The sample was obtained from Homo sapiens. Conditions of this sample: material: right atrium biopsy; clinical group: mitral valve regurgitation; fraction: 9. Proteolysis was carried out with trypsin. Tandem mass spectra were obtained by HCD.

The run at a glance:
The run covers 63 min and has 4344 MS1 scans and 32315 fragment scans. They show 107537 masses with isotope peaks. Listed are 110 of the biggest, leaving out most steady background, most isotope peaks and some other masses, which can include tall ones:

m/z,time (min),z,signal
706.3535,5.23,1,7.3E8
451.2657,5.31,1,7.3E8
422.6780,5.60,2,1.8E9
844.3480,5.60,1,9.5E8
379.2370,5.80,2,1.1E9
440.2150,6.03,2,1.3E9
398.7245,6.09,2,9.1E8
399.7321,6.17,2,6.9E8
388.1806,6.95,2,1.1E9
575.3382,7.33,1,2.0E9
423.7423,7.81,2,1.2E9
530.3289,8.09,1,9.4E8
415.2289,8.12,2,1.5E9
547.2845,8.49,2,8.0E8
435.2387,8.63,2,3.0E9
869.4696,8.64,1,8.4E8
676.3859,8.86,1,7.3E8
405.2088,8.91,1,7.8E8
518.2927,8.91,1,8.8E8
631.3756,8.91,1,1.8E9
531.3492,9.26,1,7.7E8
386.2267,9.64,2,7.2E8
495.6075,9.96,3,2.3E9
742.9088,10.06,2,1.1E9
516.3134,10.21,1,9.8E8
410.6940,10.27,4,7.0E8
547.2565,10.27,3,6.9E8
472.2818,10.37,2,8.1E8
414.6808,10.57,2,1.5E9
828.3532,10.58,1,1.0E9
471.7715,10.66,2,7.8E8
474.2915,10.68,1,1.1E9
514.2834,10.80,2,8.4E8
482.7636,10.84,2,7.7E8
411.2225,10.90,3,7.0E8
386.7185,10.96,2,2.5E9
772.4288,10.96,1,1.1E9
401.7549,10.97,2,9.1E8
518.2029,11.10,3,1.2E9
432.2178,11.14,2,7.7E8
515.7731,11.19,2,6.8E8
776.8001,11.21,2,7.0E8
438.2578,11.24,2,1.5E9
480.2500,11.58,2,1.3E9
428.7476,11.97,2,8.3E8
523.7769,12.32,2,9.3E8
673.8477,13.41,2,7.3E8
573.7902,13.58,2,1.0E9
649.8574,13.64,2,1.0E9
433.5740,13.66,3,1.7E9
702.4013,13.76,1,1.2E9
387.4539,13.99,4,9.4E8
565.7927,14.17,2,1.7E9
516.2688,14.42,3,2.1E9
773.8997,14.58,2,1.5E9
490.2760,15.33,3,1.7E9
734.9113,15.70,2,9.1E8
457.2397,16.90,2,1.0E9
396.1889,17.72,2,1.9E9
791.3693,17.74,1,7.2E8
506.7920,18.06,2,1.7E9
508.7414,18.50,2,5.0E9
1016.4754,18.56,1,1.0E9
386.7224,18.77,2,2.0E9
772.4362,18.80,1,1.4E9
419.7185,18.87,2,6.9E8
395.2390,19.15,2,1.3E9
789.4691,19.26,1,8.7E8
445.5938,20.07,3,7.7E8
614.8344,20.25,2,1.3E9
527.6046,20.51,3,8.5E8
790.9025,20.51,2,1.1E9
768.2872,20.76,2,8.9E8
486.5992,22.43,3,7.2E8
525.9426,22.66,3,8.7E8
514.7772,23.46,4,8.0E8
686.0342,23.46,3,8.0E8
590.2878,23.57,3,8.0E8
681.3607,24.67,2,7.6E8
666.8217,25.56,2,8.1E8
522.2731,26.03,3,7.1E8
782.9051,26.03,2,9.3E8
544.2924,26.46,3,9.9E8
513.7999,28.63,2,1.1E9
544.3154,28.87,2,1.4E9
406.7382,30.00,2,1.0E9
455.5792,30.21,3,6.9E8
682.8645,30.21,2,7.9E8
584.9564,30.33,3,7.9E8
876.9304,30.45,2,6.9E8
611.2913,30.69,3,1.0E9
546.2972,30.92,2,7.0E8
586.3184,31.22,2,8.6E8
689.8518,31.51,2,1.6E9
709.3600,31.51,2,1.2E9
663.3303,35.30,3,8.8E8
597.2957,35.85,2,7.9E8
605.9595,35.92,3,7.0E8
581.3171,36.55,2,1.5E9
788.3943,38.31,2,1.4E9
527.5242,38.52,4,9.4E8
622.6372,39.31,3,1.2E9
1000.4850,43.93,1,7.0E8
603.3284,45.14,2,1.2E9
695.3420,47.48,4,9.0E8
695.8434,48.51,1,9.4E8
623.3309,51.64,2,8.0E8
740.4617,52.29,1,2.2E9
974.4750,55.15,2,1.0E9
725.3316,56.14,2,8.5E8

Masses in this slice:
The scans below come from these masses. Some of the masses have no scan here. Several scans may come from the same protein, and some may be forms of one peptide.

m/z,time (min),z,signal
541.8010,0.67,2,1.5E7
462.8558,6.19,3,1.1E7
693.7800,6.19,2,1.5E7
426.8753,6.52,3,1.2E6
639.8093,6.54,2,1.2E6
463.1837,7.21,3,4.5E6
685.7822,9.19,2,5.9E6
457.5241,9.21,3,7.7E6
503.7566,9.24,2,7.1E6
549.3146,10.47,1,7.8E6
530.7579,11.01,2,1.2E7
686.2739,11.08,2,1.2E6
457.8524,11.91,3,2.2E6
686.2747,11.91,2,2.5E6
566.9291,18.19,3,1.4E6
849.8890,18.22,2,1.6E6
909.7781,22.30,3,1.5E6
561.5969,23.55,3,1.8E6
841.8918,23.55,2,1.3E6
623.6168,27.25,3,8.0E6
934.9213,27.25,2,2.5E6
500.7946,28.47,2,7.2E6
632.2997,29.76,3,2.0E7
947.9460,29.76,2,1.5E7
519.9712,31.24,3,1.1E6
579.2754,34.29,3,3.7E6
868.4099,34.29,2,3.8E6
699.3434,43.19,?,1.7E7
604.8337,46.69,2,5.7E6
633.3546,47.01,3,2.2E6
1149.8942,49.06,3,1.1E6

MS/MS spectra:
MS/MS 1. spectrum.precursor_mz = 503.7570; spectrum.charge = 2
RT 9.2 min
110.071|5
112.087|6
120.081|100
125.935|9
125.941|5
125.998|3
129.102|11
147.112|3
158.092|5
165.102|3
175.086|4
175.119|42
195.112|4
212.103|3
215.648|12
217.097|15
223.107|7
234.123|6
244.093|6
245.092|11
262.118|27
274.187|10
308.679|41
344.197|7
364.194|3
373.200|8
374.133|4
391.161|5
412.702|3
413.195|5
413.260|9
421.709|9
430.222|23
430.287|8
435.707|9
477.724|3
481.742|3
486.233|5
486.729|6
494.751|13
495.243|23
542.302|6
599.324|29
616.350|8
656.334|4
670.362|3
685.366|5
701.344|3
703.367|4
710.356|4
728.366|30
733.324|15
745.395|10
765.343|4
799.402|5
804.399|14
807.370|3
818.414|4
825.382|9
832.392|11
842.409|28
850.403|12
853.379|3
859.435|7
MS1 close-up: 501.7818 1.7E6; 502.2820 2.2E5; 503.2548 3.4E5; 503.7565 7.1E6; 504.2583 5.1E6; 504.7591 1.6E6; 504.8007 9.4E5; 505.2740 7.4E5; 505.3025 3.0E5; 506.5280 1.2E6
Peak assignments:
175.119,y1
274.187,y2
430.287,y3
616.350,y5
308.679,y5++
745.395,y6
373.200,y6++
859.435,y7
430.222,y7++
262.118,b2
391.161,b3
733.324,b6
832.392,b7
158.092,y1-NH3
413.260,y3-NH3
542.302,y4-NH3
599.324,y5-NH3
728.366,y6-NH3
364.194,y6-H2O++
842.409,y7-NH3
421.709,y7-NH3++
245.092,b2-NH3
374.133,b3-NH3
234.123,a2
804.399,a7
494.751,precursor-H2O++
495.243,precursor-NH3++
244.093,internal-NE
112.087,imm R-NH3
120.081,imm F
Possible sequences:
1) FNEGERVR [confident, 99%]
Protein: Myosin-9 (MYH9, P35579)

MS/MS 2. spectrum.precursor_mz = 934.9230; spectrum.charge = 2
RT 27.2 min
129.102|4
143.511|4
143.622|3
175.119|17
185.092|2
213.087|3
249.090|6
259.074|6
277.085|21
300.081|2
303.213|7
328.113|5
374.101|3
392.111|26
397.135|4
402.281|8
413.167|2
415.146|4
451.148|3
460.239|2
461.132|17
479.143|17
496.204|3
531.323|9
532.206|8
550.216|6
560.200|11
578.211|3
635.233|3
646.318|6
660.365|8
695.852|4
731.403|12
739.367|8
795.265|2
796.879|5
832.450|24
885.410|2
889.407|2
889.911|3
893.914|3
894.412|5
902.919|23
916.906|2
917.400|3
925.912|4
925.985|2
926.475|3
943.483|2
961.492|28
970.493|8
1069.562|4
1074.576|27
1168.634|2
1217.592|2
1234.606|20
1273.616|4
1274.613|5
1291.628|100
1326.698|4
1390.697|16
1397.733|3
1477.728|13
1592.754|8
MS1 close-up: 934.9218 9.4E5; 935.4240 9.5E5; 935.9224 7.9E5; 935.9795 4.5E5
Peak assignments:
175.119,y1
303.213,y2
402.281,y3
531.323,y4
660.365,y5
731.403,y6
832.450,y7
961.492,y8
1074.576,y9
1234.606,y10
1291.628,y11
646.318,y11++
1390.697,y12
695.852,y12++
1477.728,y13
739.367,y13++
1592.754,y14
796.879,y14++
277.085,b2
392.111,b3
479.143,b4
578.211,b5
635.233,b6
795.265,b7
943.483,y8-H2O
1273.616,y11-H2O
1274.613,y11-NH3
213.087,b2-CH4SO
259.074,b2-H2O
328.113,b3-CH4SO
374.101,b3-H2O
415.146,b4-CH4SO
461.132,b4-H2O
560.200,b5-H2O
249.090,a2
451.148,a4
550.216,a5
902.919,precursor-CH4SO++
925.912,precursor-H2O++
Possible sequences:
1) M(ox)EDSVGC(cam)LETAEEVKR [confident, 99%]
Protein: Myosin-9 (MYH9, P35579)

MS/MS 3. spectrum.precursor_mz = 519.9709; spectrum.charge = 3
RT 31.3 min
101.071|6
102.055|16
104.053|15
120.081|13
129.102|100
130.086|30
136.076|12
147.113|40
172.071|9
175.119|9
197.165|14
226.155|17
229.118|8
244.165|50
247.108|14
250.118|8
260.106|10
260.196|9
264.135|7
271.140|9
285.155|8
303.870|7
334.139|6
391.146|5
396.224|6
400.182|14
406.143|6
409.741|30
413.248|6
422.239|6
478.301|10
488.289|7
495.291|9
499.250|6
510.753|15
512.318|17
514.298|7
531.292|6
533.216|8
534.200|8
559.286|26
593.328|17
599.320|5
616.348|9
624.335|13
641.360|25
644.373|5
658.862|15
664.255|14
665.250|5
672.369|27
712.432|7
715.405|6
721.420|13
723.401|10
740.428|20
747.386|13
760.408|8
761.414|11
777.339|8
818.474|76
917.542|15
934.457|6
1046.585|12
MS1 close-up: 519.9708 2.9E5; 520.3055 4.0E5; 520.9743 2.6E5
Peak assignments:
147.113,y1
260.196,y2
478.301,y4
593.328,y5
721.420,y6
818.474,y7
409.741,y7++
917.542,y8
1046.585,y9
658.862,y12++
715.405,y13++
413.248,b4
512.318,b5
641.360,b6
740.428,b7
129.102,y1-H2O
130.086,y1-NH3
396.224,b4-NH3
495.291,b5-NH3
624.335,b6-NH3
723.401,b7-NH3
712.432,a7
514.298,precursor-NH3+++
172.071,internal-GN
226.155,internal-PK
229.118,internal-VE
271.140,internal-GNV
285.155,internal-IGN
334.139,internal-DAF
400.182,internal-GNVE
559.286,internal-PKDAF
672.369,internal-PKDAFI
102.055,imm E
120.081,imm F
Possible sequences:
1) KIGNVEVPKDAFIK [confident, 99%]
Protein: Translation factor GUF1, mitochondrial (GUF1, Q8N442)

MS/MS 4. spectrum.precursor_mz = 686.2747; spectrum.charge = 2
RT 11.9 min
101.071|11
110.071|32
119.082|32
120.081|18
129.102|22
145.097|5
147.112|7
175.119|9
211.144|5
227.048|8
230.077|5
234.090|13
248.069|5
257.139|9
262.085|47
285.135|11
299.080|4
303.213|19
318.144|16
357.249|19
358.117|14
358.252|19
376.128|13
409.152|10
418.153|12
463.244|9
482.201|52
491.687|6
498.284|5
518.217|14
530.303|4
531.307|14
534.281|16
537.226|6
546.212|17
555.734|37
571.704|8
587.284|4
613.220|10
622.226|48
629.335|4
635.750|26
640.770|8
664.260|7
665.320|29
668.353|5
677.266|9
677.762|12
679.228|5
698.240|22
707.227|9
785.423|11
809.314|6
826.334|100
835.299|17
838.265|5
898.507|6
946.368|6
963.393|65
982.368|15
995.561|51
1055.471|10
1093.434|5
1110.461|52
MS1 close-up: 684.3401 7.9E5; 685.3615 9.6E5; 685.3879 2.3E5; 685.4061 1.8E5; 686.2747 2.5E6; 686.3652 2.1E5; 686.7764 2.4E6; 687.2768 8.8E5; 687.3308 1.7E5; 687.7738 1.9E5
Peak assignments: -
Possible sequences: unassigned

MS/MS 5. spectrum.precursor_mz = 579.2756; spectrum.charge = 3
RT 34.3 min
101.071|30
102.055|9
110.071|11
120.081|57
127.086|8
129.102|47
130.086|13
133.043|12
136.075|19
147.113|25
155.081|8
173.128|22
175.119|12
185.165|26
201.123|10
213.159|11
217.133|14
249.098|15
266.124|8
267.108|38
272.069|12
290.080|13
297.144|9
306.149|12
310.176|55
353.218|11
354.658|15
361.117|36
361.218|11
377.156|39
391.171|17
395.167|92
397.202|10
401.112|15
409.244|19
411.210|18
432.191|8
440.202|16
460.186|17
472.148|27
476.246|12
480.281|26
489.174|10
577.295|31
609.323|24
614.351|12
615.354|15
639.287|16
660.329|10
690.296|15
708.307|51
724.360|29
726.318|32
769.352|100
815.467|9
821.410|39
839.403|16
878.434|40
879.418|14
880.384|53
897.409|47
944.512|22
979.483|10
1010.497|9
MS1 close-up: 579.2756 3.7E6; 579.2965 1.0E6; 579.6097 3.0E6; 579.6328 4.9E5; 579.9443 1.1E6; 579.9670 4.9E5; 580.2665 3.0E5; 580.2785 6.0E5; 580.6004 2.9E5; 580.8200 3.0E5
Peak assignments:
147.113,y1
310.176,y2
409.244,y3
480.281,y4
609.323,y5
769.352,y6
897.409,y7
1010.497,y8
267.108,b2
395.167,b3
639.287,b5
726.318,b6
839.403,b7
129.102,y1-H2O
130.086,y1-NH3
880.384,y7-NH3
440.202,y7-H2O++
249.098,b2-H2O
377.156,b3-H2O
708.307,b6-H2O
354.658,b6-H2O++
102.055,a1
173.128,internal-SL-CO
201.123,internal-SL
266.124,internal-HQ
272.069,internal-C(cam)E-H2O
290.080,internal-C(cam)E
361.117,internal-C(cam)EA
460.186,internal-C(cam)EAV
476.246,internal-FSLQ
489.174,internal-QC(cam)EA
101.071,imm Q
110.071,imm H
120.081,imm F
133.043,imm C(cam)
136.075,imm Y
Possible sequences:
1) EHQPFSLQC(cam)EAVYK [confident, 99%]
Protein: Integrin alpha-5 (ITGA5, P08648)

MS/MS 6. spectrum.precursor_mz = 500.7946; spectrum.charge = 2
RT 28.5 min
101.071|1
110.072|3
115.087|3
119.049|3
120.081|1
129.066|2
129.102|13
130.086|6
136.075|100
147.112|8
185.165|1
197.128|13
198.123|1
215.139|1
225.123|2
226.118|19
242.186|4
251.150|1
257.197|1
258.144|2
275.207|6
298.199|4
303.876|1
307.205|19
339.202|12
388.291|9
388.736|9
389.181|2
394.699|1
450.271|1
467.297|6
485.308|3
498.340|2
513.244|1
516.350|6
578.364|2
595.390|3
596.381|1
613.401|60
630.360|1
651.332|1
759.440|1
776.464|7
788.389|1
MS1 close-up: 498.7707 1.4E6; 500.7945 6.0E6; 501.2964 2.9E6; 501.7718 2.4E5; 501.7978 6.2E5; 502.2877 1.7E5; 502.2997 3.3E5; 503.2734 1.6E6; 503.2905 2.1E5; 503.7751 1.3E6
Peak assignments:
147.112,y1
275.207,y2
388.291,y3
516.350,y4
613.401,y5
307.205,y5++
776.464,y6
388.736,y6++
225.123,b2
129.102,y1-H2O
130.086,y1-NH3
257.197,y2-H2O
498.340,y4-H2O
596.381,y5-NH3
759.440,y6-NH3
197.128,a2
198.123,internal-PQ-CO
226.118,internal-PQ
242.186,internal-LK
339.202,internal-PQL
389.181,internal-YPQ
467.297,internal-PQLK
101.071,imm Q
136.075,imm Y
Possible sequences:
1) (pyro)-QIYPQLKK [confident, 99%]
Protein: 3-hydroxyisobutyryl-CoA hydrolase, mitochondrial (HIBCH, Q6NVY1)

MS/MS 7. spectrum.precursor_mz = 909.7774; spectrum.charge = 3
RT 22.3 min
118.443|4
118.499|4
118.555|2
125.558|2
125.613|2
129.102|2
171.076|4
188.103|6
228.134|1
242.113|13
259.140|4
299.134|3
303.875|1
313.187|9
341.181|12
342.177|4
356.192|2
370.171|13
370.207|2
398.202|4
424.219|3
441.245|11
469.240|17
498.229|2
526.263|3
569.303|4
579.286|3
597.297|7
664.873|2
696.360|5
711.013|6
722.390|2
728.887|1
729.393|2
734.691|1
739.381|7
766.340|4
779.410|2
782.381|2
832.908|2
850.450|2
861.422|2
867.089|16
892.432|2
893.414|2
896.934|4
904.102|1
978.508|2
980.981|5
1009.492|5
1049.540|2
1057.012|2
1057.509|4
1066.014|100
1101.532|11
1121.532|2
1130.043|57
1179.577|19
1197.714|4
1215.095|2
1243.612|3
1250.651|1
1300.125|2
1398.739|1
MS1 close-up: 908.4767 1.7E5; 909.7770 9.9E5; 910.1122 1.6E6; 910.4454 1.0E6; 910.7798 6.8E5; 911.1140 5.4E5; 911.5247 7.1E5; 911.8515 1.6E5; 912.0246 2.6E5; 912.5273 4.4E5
Peak assignments: -
Possible sequences: unknown

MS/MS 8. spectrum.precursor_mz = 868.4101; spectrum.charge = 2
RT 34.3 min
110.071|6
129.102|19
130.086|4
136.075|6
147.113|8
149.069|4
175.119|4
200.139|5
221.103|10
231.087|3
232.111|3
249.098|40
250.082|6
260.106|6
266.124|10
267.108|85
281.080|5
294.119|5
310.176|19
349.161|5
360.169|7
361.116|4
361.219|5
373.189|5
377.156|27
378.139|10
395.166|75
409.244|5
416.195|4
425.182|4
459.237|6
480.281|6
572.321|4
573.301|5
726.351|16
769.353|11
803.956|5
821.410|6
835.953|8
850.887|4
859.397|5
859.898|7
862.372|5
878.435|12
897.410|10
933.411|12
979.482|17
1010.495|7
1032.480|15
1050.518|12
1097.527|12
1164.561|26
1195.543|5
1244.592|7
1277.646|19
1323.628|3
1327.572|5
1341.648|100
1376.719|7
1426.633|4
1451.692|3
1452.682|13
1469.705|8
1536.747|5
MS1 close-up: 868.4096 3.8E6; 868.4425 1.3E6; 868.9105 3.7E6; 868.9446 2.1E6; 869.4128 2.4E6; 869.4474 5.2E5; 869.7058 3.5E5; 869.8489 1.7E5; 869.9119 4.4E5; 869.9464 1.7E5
Same neutral mass as scan 5, at another charge and at about the same time. Shared peaks include scan 5's b3, y1, y2, y3, y4, y6, y7 and y8.
Peak assignments:
147.113,y1
310.176,y2
409.244,y3
480.281,y4
769.353,y6
897.410,y7
1010.495,y8
1097.527,y9
1244.592,y10
1341.648,y11
1469.705,y12
267.108,b2
395.166,b3
1327.572,b11
1426.633,b12
129.102,y1-H2O
130.086,y1-NH3
1323.628,y11-H2O
1451.692,y12-H2O
1452.682,y12-NH3
726.351,y12-H2O++
249.098,b2-H2O
377.156,b3-H2O
378.139,b3-NH3
859.397,precursor-H2O++
859.898,precursor-NH3++
266.124,internal-HQ
361.116,internal-C(cam)EA
373.189,internal-QPF
573.301,internal-PFSLQ
110.071,imm H
136.075,imm Y
Possible sequences:
1) EHQPFSLQC(cam)EAVYK [confident, 99%]
Protein: Integrin alpha-5 (ITGA5, P08648)

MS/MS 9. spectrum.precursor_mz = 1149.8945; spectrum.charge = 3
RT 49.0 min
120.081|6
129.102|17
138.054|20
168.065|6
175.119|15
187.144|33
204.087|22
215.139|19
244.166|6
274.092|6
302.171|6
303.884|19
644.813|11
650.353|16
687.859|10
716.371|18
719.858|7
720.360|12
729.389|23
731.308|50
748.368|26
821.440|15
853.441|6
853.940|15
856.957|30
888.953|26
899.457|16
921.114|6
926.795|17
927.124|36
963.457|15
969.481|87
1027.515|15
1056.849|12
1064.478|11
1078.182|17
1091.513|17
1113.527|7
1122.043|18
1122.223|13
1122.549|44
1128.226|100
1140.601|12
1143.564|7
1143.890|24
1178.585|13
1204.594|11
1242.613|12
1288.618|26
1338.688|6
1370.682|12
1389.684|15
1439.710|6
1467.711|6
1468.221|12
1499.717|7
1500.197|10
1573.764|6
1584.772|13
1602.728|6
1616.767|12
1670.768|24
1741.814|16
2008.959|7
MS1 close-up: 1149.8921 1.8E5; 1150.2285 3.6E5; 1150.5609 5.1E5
Peak assignments:
175.119,y1
729.389,y6
963.457,y8
1091.513,y9
1204.594,y10
719.858,y12++
748.368,y13++
853.441,y15++
888.953,y16++
1499.717,y27++
1616.767,y29++
1078.182,y29+++
215.139,b2
302.171,b3
1670.768,b15
1741.814,b16
2008.959,b19
1122.043,b21++
1178.585,b22++
1242.613,b23++
899.457,y8-CH4SO
1027.515,y9-CH4SO
1140.601,y10-CH4SO
687.859,y12-CH4SO++
716.371,y13-CH4SO++
821.440,y15-CH4SO++
856.957,y16-CH4SO++
1467.711,y27-CH4SO++
1584.772,y29-CH4SO++
1113.527,b21-NH3++
187.144,a2
1128.226,precursor-CH4SO+++
1143.564,precursor-H2O+++
1143.890,precursor-NH3+++
120.081,imm F
720.360,y12++ isotope
853.940,y15++ isotope
1122.549,b21++ isotope
1468.221,y27-CH4SO++ isotope
Possible sequences:
1) TLSFGSDLNYATREDAPIGPHLQSM(ox)PSEQIR via the M+1 peak [fairly confident, 90%]
Protein: Eukaryotic translation initiation factor 3 subunit A (EIF3A, Q14152)

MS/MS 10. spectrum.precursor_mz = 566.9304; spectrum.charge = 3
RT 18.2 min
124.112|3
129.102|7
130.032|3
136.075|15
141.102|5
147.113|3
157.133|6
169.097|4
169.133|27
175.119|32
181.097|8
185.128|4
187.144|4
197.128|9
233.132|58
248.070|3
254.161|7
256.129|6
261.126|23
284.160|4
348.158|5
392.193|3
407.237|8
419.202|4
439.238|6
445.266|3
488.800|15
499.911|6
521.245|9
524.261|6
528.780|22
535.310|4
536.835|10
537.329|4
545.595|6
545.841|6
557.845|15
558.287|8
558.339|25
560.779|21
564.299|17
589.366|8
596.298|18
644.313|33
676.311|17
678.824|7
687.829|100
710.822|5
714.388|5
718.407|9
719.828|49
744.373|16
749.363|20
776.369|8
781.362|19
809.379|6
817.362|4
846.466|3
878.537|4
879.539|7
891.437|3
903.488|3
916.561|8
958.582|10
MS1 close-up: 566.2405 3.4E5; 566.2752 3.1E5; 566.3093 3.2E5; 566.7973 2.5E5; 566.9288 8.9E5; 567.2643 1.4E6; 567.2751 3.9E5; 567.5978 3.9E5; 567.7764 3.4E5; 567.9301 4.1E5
Peak assignments:
175.119,y1
439.238,y7++
560.779,y10++
596.298,y11++
676.311,y12++
719.828,y13++
776.369,y14++
261.126,b2
348.158,b3
407.237,y7-CH4SO++
528.780,y10-CH4SO++
564.299,y11-CH4SO++
644.313,y12-CH4SO++
687.829,y13-CH4SO++
710.822,y13-H2O++
744.373,y14-CH4SO++
197.128,b2-CH4SO
284.160,b3-CH4SO
233.132,a2
545.595,precursor-CH4SO+++
Possible sequences:
1) M(ox)LSC(cam)AGADRLQTGM(ox)R [confident, 99%]
Protein: Large ribosomal subunit protein uL16 (RPL10, P27635) (or a close relative)

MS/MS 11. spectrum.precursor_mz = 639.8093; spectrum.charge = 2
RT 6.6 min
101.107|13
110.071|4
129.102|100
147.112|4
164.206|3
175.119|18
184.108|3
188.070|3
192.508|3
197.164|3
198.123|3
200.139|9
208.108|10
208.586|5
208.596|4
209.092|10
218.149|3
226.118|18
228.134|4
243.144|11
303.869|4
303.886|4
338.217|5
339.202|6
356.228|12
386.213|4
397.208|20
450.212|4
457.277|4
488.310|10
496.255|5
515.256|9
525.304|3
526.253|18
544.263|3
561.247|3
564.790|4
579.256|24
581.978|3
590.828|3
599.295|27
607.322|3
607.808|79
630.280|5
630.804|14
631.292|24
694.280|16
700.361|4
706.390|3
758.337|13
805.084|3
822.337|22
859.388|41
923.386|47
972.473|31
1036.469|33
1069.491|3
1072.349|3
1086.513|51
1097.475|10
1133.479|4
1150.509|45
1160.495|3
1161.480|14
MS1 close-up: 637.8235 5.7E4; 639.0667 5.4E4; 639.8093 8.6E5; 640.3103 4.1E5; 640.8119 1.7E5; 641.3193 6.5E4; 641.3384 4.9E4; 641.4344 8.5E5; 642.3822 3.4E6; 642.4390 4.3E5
Peak assignments:
175.119,y1
450.212,y3
579.256,y4
694.280,y5
822.337,y6
923.386,y7
1036.469,y8
1150.509,y9
243.144,b2
356.228,b3
457.277,b4
700.361,b6
386.213,y3-CH4SO
515.256,y4-CH4SO
561.247,y4-H2O
630.280,y5-CH4SO
758.337,y6-CH4SO
859.388,y7-CH4SO
972.473,y8-CH4SO
1086.513,y9-CH4SO
1133.479,y9-NH3
226.118,b2-NH3
338.217,b3-H2O
339.202,b3-NH3
101.107,a1
607.808,precursor-CH4SO++
630.804,precursor-H2O++
631.292,precursor-NH3++
Possible sequences:
1) KNLTQDEM(ox)QR [confident, 99%]
Protein: Eukaryotic translation initiation factor 3 subunit A (EIF3A, Q14152)

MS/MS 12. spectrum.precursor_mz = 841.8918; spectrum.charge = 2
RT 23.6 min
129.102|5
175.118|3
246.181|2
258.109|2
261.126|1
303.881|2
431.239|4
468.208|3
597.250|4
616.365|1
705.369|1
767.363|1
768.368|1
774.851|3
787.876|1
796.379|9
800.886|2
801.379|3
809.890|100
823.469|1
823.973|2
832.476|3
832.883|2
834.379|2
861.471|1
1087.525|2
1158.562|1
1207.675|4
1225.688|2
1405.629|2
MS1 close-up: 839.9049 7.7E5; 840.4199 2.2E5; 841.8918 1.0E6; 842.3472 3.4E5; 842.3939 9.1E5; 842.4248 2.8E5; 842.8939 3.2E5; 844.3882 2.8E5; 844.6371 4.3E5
Against scan 10, the neutral mass is about 16.00 Da lighter. The peaks in common include that scan's b2 and y1. Shifted by that mass, divided by the ion's charge: scan 10's y7++ to 431.239, y14++ to 768.368.
Peak assignments:
175.118,y1
705.369,y6
861.471,y7
431.239,y7++
768.368,y14++
261.126,b2
1087.525,y10-NH3
1158.562,y11-NH3
1405.629,y13-NH3
809.890,precursor-CH4SO++
832.883,precursor-H2O++
Possible sequences:
1) M(ox)LSC(cam)AGADRLQTGMR [fairly confident, 90%]
Protein: Large ribosomal subunit protein uL16 (RPL10, P27635) (or a close relative)

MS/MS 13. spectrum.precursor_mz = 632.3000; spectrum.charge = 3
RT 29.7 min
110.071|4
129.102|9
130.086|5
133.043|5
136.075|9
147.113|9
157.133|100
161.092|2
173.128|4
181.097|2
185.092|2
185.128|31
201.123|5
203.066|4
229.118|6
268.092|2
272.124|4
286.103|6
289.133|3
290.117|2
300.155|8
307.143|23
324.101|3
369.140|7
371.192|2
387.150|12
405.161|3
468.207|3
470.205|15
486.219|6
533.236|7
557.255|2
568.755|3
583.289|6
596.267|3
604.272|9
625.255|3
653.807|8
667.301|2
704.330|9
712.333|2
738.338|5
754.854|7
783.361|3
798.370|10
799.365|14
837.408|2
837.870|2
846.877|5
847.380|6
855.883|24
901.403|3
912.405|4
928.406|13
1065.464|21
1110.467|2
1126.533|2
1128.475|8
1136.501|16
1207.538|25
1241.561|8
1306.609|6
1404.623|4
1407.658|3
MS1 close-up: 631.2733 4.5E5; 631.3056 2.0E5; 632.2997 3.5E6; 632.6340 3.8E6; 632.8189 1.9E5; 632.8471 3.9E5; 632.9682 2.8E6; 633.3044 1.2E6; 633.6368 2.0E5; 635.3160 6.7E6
Peak assignments:
147.113,y1
307.143,y2
470.205,y3
583.289,y4
712.333,y5
799.365,y6
928.406,y7
1065.464,y8
533.236,y8++
1136.501,y9
568.755,y9++
1207.538,y10
604.272,y10++
1306.609,y11
653.807,y11++
1407.658,y12
704.330,y12++
754.854,y13++
798.370,y14++
855.883,y15++
185.128,b2
300.155,b3
129.102,y1-H2O
130.086,y1-NH3
289.133,y2-H2O
290.117,y2-NH3
846.877,y15-H2O++
157.133,a2
173.128,internal-TV-CO
201.123,internal-TV
203.066,internal-DS
229.118,internal-LD
324.101,internal-YC(cam)
405.161,internal-DSTT
110.071,imm H
133.043,imm C(cam)
136.075,imm Y
847.380,y15-H2O++ isotope
Possible sequences:
1) ALDSTTVAAHESEIYC(cam)K [confident, 99%]
Protein: Cysteine and glycine-rich protein 3 (CSRP3, P50461)

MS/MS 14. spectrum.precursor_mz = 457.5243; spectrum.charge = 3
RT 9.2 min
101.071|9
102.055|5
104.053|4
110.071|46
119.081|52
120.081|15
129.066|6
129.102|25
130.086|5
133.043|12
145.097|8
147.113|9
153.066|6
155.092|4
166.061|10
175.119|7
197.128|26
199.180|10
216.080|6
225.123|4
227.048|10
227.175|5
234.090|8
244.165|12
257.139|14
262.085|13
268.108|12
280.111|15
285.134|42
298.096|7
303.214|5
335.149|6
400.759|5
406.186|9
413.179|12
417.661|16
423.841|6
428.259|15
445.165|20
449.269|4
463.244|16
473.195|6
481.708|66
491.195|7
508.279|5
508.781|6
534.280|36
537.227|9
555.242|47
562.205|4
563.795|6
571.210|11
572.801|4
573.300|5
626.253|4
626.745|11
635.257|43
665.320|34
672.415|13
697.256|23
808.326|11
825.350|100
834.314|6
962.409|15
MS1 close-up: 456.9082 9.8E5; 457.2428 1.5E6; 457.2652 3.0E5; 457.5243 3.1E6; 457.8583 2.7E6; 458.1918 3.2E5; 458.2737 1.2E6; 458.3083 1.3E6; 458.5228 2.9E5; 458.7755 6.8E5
Peak assignments:
147.113,y1
303.214,y2
463.244,y3
534.280,y4
665.320,y5
825.350,y6
413.179,y6++
962.409,y7
481.708,y7++
555.242,y8++
635.257,y9++
423.841,y9+++
262.085,b2
129.102,y1-H2O
130.086,y1-NH3
808.326,y6-NH3
473.195,y7-NH3++
626.745,y9-NH3++
234.090,a2
257.139,internal-FH-CO
285.134,internal-FH
298.096,internal-HC(cam)
445.165,internal-C(cam)FH
104.053,imm M
110.071,imm H
120.081,imm F
133.043,imm C(cam)
Possible sequences:
1) TC(cam)FHC(cam)MAC(cam)RK [confident, 99%]
Protein: Cysteine and glycine-rich protein 3 (CSRP3, P50461)

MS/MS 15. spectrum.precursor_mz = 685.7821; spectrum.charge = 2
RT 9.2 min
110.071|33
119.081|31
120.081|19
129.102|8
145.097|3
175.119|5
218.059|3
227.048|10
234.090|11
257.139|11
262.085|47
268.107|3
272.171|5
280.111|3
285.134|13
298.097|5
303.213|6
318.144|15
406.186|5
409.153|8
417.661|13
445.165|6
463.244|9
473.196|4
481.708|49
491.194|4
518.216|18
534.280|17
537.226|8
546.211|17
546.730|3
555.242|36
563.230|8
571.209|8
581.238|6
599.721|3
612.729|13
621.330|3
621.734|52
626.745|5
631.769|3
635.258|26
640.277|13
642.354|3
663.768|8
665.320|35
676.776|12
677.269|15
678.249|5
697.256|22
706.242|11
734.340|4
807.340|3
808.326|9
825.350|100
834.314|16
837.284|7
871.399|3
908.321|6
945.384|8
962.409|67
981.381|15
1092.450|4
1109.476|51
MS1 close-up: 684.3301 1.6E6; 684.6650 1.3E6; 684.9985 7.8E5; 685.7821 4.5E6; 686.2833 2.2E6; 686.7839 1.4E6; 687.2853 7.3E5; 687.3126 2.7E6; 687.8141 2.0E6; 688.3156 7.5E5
Same neutral mass as scan 14, in a different charge state and at about the same time. Recurring here: that scan's y3, y4, y5, y6, y7, y7++, y8++ and y9++.
Peak assignments:
303.213,y2
463.244,y3
534.280,y4
665.320,y5
825.350,y6
962.409,y7
481.708,y7++
1109.476,y8
555.242,y8++
635.258,y9++
262.085,b2
409.153,b3
546.211,b4
706.242,b5
837.284,b6
908.321,b7
612.729,b9++
129.102,y1-H2O
808.326,y6-NH3
945.384,y7-NH3
473.196,y7-NH3++
1092.450,y8-NH3
546.730,y8-NH3++
626.745,y9-NH3++
234.090,a2
518.216,a4
678.249,a5
676.776,precursor-H2O++
677.269,precursor-NH3++
257.139,internal-FH-CO
285.134,internal-FH
298.097,internal-HC(cam)
445.165,internal-C(cam)FH
110.071,imm H
120.081,imm F
Possible sequences:
1) TC(cam)FHC(cam)MAC(cam)RK [confident, 99%]
Protein: Cysteine and glycine-rich protein 3 (CSRP3, P50461)

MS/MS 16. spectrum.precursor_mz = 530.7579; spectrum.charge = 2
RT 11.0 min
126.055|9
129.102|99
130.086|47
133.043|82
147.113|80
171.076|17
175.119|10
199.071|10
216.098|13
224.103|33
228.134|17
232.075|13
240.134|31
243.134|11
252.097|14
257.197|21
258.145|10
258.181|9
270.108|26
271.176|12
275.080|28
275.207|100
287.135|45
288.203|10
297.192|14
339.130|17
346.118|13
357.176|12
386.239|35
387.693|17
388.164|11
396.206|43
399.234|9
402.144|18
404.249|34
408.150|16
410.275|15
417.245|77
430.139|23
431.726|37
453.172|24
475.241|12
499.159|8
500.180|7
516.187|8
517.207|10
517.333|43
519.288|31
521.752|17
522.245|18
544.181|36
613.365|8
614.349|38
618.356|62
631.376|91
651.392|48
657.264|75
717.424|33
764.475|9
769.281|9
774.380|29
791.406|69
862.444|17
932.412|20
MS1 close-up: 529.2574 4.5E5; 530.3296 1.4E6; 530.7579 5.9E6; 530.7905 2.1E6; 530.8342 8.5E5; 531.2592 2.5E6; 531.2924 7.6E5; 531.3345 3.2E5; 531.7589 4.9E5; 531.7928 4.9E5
Peak assignments:
147.113,y1
275.207,y2
404.249,y3
517.333,y4
631.376,y5
791.406,y6
396.206,y6++
862.444,y7
431.726,y7++
475.241,y8++
199.071,b2
270.108,b3
430.139,b4
544.181,b5
657.264,b6
129.102,y1-H2O
130.086,y1-NH3
257.197,y2-H2O
258.181,y2-NH3
386.239,y3-H2O
613.365,y5-H2O
614.349,y5-NH3
774.380,y6-NH3
387.693,y6-NH3++
252.097,b3-H2O
769.281,b7-NH3
171.076,a2
402.144,a4
516.187,a5
521.752,precursor-H2O++
522.245,precursor-NH3++
228.134,internal-NL
232.075,internal-AC(cam)
240.134,internal-EK-H2O
243.134,internal-LE
258.145,internal-EK
275.080,internal-C(cam)N
346.118,internal-AC(cam)N
357.176,internal-NLE
388.164,internal-C(cam)NL
517.207,internal-C(cam)NLE
133.043,imm C(cam)
Possible sequences:
1) (pyro)-QSAC(cam)NLEKK [confident, 99%]
Protein: Myosin-9 (MYH9, P35579)

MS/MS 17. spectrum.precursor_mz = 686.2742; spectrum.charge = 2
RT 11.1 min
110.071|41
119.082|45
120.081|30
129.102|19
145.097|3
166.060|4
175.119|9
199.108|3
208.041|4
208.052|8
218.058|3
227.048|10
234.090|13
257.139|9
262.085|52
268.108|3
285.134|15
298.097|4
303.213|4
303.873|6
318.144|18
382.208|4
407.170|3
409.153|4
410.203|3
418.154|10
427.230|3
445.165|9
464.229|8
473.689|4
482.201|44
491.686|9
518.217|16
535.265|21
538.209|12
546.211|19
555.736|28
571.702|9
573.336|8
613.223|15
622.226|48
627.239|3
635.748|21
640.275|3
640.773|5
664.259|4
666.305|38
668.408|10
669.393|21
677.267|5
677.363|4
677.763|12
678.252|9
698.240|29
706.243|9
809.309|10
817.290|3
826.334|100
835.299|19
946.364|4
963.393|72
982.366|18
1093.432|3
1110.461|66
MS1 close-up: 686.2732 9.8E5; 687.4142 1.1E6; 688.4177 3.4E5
Peak assignments: -
Possible sequences: no reliable match

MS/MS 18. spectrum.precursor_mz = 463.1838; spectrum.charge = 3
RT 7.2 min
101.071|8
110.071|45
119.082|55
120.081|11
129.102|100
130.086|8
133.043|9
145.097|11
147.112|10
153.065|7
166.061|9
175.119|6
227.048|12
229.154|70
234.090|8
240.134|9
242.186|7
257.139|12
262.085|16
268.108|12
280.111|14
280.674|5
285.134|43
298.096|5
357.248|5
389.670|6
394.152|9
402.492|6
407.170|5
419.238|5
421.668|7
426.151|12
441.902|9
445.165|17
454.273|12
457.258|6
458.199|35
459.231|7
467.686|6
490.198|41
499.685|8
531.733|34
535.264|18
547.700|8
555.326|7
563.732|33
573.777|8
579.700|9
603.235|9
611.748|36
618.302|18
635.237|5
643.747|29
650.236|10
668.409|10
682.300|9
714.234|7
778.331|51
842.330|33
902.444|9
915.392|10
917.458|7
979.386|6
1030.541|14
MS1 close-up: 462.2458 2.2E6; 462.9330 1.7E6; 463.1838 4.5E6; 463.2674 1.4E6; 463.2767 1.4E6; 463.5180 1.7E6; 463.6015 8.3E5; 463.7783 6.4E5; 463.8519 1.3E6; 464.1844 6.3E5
Against scan 14, the neutral mass is about 16.98 Da heavier. Recurring here: scan 14's b2 and y1. Shifted by that mass, divided by the ion's charge: scan 14's y5 to 682.300, y6 to 842.330, y6++ to 421.668, y7 to 979.386, y7++ to 490.198.
Peak assignments:
147.112,y1
535.264,y4
682.300,y5
842.330,y6
421.668,y6++
979.386,y7
490.198,y7++
563.732,y8++
643.747,y9++
262.085,b2
129.102,y1-H2O
130.086,y1-NH3
618.302,y5-CH4SO
778.331,y6-CH4SO
389.670,y6-CH4SO++
915.392,y7-CH4SO
458.199,y7-CH4SO++
531.733,y8-CH4SO++
611.748,y9-CH4SO++
635.237,y9-NH3++
234.090,a2
445.165,internal-C(cam)FH
110.071,imm H
120.081,imm F
133.043,imm C(cam)
Possible sequences:
1) TC(cam)FHC(cam)M(ox)AC(cam)R(cit)K [tentative, 60%]
Protein: Cysteine and glycine-rich protein 3 (CSRP3, P50461), if the peptide is right

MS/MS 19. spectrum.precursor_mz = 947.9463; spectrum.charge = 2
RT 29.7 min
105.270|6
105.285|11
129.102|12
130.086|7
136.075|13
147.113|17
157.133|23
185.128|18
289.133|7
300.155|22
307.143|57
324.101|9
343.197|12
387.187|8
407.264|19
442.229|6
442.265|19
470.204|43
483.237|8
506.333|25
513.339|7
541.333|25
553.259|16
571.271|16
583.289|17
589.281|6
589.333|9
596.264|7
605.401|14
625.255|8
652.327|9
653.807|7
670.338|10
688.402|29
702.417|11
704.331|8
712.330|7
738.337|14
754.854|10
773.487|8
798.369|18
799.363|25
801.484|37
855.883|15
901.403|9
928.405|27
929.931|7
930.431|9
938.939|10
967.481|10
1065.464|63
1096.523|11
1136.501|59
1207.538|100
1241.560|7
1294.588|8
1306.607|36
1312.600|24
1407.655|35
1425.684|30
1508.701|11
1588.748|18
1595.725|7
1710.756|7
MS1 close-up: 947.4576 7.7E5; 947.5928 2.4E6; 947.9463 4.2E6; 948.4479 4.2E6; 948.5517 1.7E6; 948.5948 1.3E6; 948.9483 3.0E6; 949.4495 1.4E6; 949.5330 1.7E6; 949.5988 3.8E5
Same neutral mass as scan 13, in a different charge state and at about the same time. The peaks in common include that scan's y10, y11, y11++, y12, y12++, y13++, y14++ and y15++.
Peak assignments:
147.113,y1
307.143,y2
470.204,y3
583.289,y4
712.330,y5
799.363,y6
928.405,y7
1065.464,y8
1136.501,y9
1207.538,y10
1306.607,y11
653.807,y11++
1407.655,y12
704.331,y12++
1508.701,y13
754.854,y13++
1595.725,y14
798.369,y14++
1710.756,y15
855.883,y15++
185.128,b2
300.155,b3
387.187,b4
589.281,b6
967.481,b10
1096.523,b11
1312.600,b13
1425.684,b14
1588.748,b15
129.102,y1-H2O
130.086,y1-NH3
289.133,y2-H2O
571.271,b6-H2O
670.338,b7-H2O
1294.588,b13-H2O
157.133,a2
938.939,precursor-H2O++
324.101,internal-YC(cam)
343.197,internal-TVAA
136.075,imm Y
Possible sequences:
1) ALDSTTVAAHESEIYC(cam)K [confident, 99%]
Protein: Cysteine and glycine-rich protein 3 (CSRP3, P50461)

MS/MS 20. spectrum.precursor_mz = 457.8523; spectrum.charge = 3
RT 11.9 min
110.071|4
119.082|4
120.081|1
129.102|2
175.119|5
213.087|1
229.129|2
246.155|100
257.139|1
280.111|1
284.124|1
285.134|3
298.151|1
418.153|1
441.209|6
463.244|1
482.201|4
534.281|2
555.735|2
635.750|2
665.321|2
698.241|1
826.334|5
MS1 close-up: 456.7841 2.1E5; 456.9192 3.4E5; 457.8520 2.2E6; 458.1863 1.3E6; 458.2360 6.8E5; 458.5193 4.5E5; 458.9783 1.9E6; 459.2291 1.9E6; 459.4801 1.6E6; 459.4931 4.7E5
Peak assignments: -
Possible sequences: no reliable match

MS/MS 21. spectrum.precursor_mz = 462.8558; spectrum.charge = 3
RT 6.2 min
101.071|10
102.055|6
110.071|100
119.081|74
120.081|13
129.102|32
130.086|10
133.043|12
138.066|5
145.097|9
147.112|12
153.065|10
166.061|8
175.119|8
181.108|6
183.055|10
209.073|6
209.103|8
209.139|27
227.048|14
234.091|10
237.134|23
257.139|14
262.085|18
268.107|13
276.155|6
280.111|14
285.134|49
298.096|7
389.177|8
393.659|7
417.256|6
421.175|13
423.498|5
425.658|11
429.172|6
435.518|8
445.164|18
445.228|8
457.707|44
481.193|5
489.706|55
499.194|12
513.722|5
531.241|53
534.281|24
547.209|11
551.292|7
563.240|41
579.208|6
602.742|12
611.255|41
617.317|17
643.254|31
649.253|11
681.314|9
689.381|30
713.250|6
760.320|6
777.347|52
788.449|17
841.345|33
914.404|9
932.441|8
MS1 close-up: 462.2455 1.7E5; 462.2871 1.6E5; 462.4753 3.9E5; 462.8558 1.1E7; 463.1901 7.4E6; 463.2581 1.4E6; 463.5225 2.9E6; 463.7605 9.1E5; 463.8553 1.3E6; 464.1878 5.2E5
Against scan 14, this peptide measures about 15.99 Da heavier. Recurring here: scan 14's b2, y1 and y4. Moved by the same mass, divided by the ion's charge: scan 14's y5 to 681.314, y6 to 841.345, y6++ to 421.175, y7++ to 489.706, y8++ to 563.240.
Peak assignments:
147.112,y1
534.281,y4
681.314,y5
841.345,y6
421.175,y6++
489.706,y7++
563.240,y8++
643.254,y9++
429.172,y9+++
262.085,b2
129.102,y1-H2O
130.086,y1-NH3
617.317,y5-CH4SO
777.347,y6-CH4SO
389.177,y6-CH4SO++
914.404,y7-CH4SO
457.707,y7-CH4SO++
481.193,y7-NH3++
531.241,y8-CH4SO++
611.255,y9-CH4SO++
234.091,a2
445.164,internal-C(cam)FH
110.071,imm H
120.081,imm F
133.043,imm C(cam)
Possible sequences:
1) TC(cam)FHC(cam)M(ox)AC(cam)RK [confident, 99%]
Protein: Cysteine and glycine-rich protein 3 (CSRP3, P50461)

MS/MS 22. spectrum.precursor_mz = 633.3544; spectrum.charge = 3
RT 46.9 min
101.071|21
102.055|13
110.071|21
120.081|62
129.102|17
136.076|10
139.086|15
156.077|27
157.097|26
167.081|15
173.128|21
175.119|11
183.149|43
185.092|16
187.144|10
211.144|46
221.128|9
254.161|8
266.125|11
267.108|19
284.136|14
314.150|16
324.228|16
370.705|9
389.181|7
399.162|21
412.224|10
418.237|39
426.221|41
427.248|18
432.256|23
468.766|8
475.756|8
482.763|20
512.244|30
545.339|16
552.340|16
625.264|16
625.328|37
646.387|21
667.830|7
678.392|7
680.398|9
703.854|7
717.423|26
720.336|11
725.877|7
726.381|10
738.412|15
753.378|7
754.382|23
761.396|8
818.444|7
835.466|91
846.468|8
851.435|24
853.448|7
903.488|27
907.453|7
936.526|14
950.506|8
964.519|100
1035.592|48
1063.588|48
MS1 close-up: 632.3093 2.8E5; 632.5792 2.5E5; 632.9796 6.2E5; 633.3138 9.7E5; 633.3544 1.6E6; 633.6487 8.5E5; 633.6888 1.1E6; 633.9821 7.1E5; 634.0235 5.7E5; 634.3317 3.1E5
Peak assignments:
156.077,y1
284.136,y2
399.162,y3
512.244,y4
625.328,y5
738.412,y6
835.466,y7
418.237,y7++
211.144,b2
678.392,b6
964.519,b9
482.763,b9++
1063.588,b10
266.125,y2-H2O
267.108,y2-NH3
818.444,b8-H2O
183.149,a2
936.526,a9
1035.592,a10
254.161,internal-PR
324.228,internal-PLI
552.340,internal-PLILD
680.398,internal-PLILDQ
101.071,imm Q
110.071,imm H
Possible sequences:
1) LPPRVDSAQVPLILDQH [confident, 99%]
Protein: Alpha-sarcoglycan (SGCA, Q16586)

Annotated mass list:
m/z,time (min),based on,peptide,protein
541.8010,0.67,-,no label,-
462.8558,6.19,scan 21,TC(cam)FHC(cam)M(ox)AC(cam)RK,CSRP3
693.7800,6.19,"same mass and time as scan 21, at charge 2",TC(cam)FHC(cam)M(ox)AC(cam)RK,CSRP3
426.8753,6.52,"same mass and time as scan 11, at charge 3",KNLTQDEM(ox)QR,EIF3A
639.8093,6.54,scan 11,KNLTQDEM(ox)QR,EIF3A
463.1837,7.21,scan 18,TC(cam)FHC(cam)M(ox)AC(cam)R(cit)K (uncertain),"CSRP3, if the peptide is right"
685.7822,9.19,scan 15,TC(cam)FHC(cam)MAC(cam)RK,CSRP3
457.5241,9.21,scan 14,TC(cam)FHC(cam)MAC(cam)RK,CSRP3
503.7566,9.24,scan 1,FNEGERVR,MYH9
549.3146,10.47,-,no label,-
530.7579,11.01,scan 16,(pyro)-QSAC(cam)NLEKK,MYH9
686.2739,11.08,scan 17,no label,-
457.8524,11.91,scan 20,no label,-
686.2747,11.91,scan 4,no label,-
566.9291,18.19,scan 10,M(ox)LSC(cam)AGADRLQTGM(ox)R,RPL10 (or a close relative)
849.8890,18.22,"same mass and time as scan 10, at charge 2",M(ox)LSC(cam)AGADRLQTGM(ox)R,RPL10 (or a close relative)
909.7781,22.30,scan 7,no label,-
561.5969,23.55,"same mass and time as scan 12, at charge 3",M(ox)LSC(cam)AGADRLQTGMR,RPL10 (or a close relative)
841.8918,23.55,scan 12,M(ox)LSC(cam)AGADRLQTGMR,RPL10 (or a close relative)
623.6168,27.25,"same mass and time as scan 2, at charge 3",M(ox)EDSVGC(cam)LETAEEVKR,MYH9
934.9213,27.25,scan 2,M(ox)EDSVGC(cam)LETAEEVKR,MYH9
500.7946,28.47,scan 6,(pyro)-QIYPQLKK,HIBCH
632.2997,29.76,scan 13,ALDSTTVAAHESEIYC(cam)K,CSRP3
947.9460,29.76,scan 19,ALDSTTVAAHESEIYC(cam)K,CSRP3
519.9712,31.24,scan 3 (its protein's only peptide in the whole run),KIGNVEVPKDAFIK,GUF1 (rests on one peptide)
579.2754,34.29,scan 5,EHQPFSLQC(cam)EAVYK,ITGA5
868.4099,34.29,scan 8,EHQPFSLQC(cam)EAVYK,ITGA5
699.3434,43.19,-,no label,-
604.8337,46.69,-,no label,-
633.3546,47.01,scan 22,LPPRVDSAQVPLILDQH,SGCA
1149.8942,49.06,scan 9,TLSFGSDLNYATREDAPIGPHLQSM(ox)PSEQIR via the M+1 peak,EIF3A

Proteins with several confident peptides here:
- Scans 1, 2 and 16: 3 peptides of Myosin-9 (MYH9, P35579). These scans cover residues 1261-1268, 1373-1388 and 1434-1442 of its 1960 residues.
- Scans 9 and 11: 2 peptides of Eukaryotic translation initiation factor 3 subunit A (EIF3A, Q14152). These scans cover residues 308-317 and 490-520 of its 1382 residues.
- Scans 13, 14, 15, 19 and 21: 2 peptides of Cysteine and glycine-rich protein 3 (CSRP3, P50461). These scans cover residues 33-59 of its 194 residues. Scan 18 may belong here too.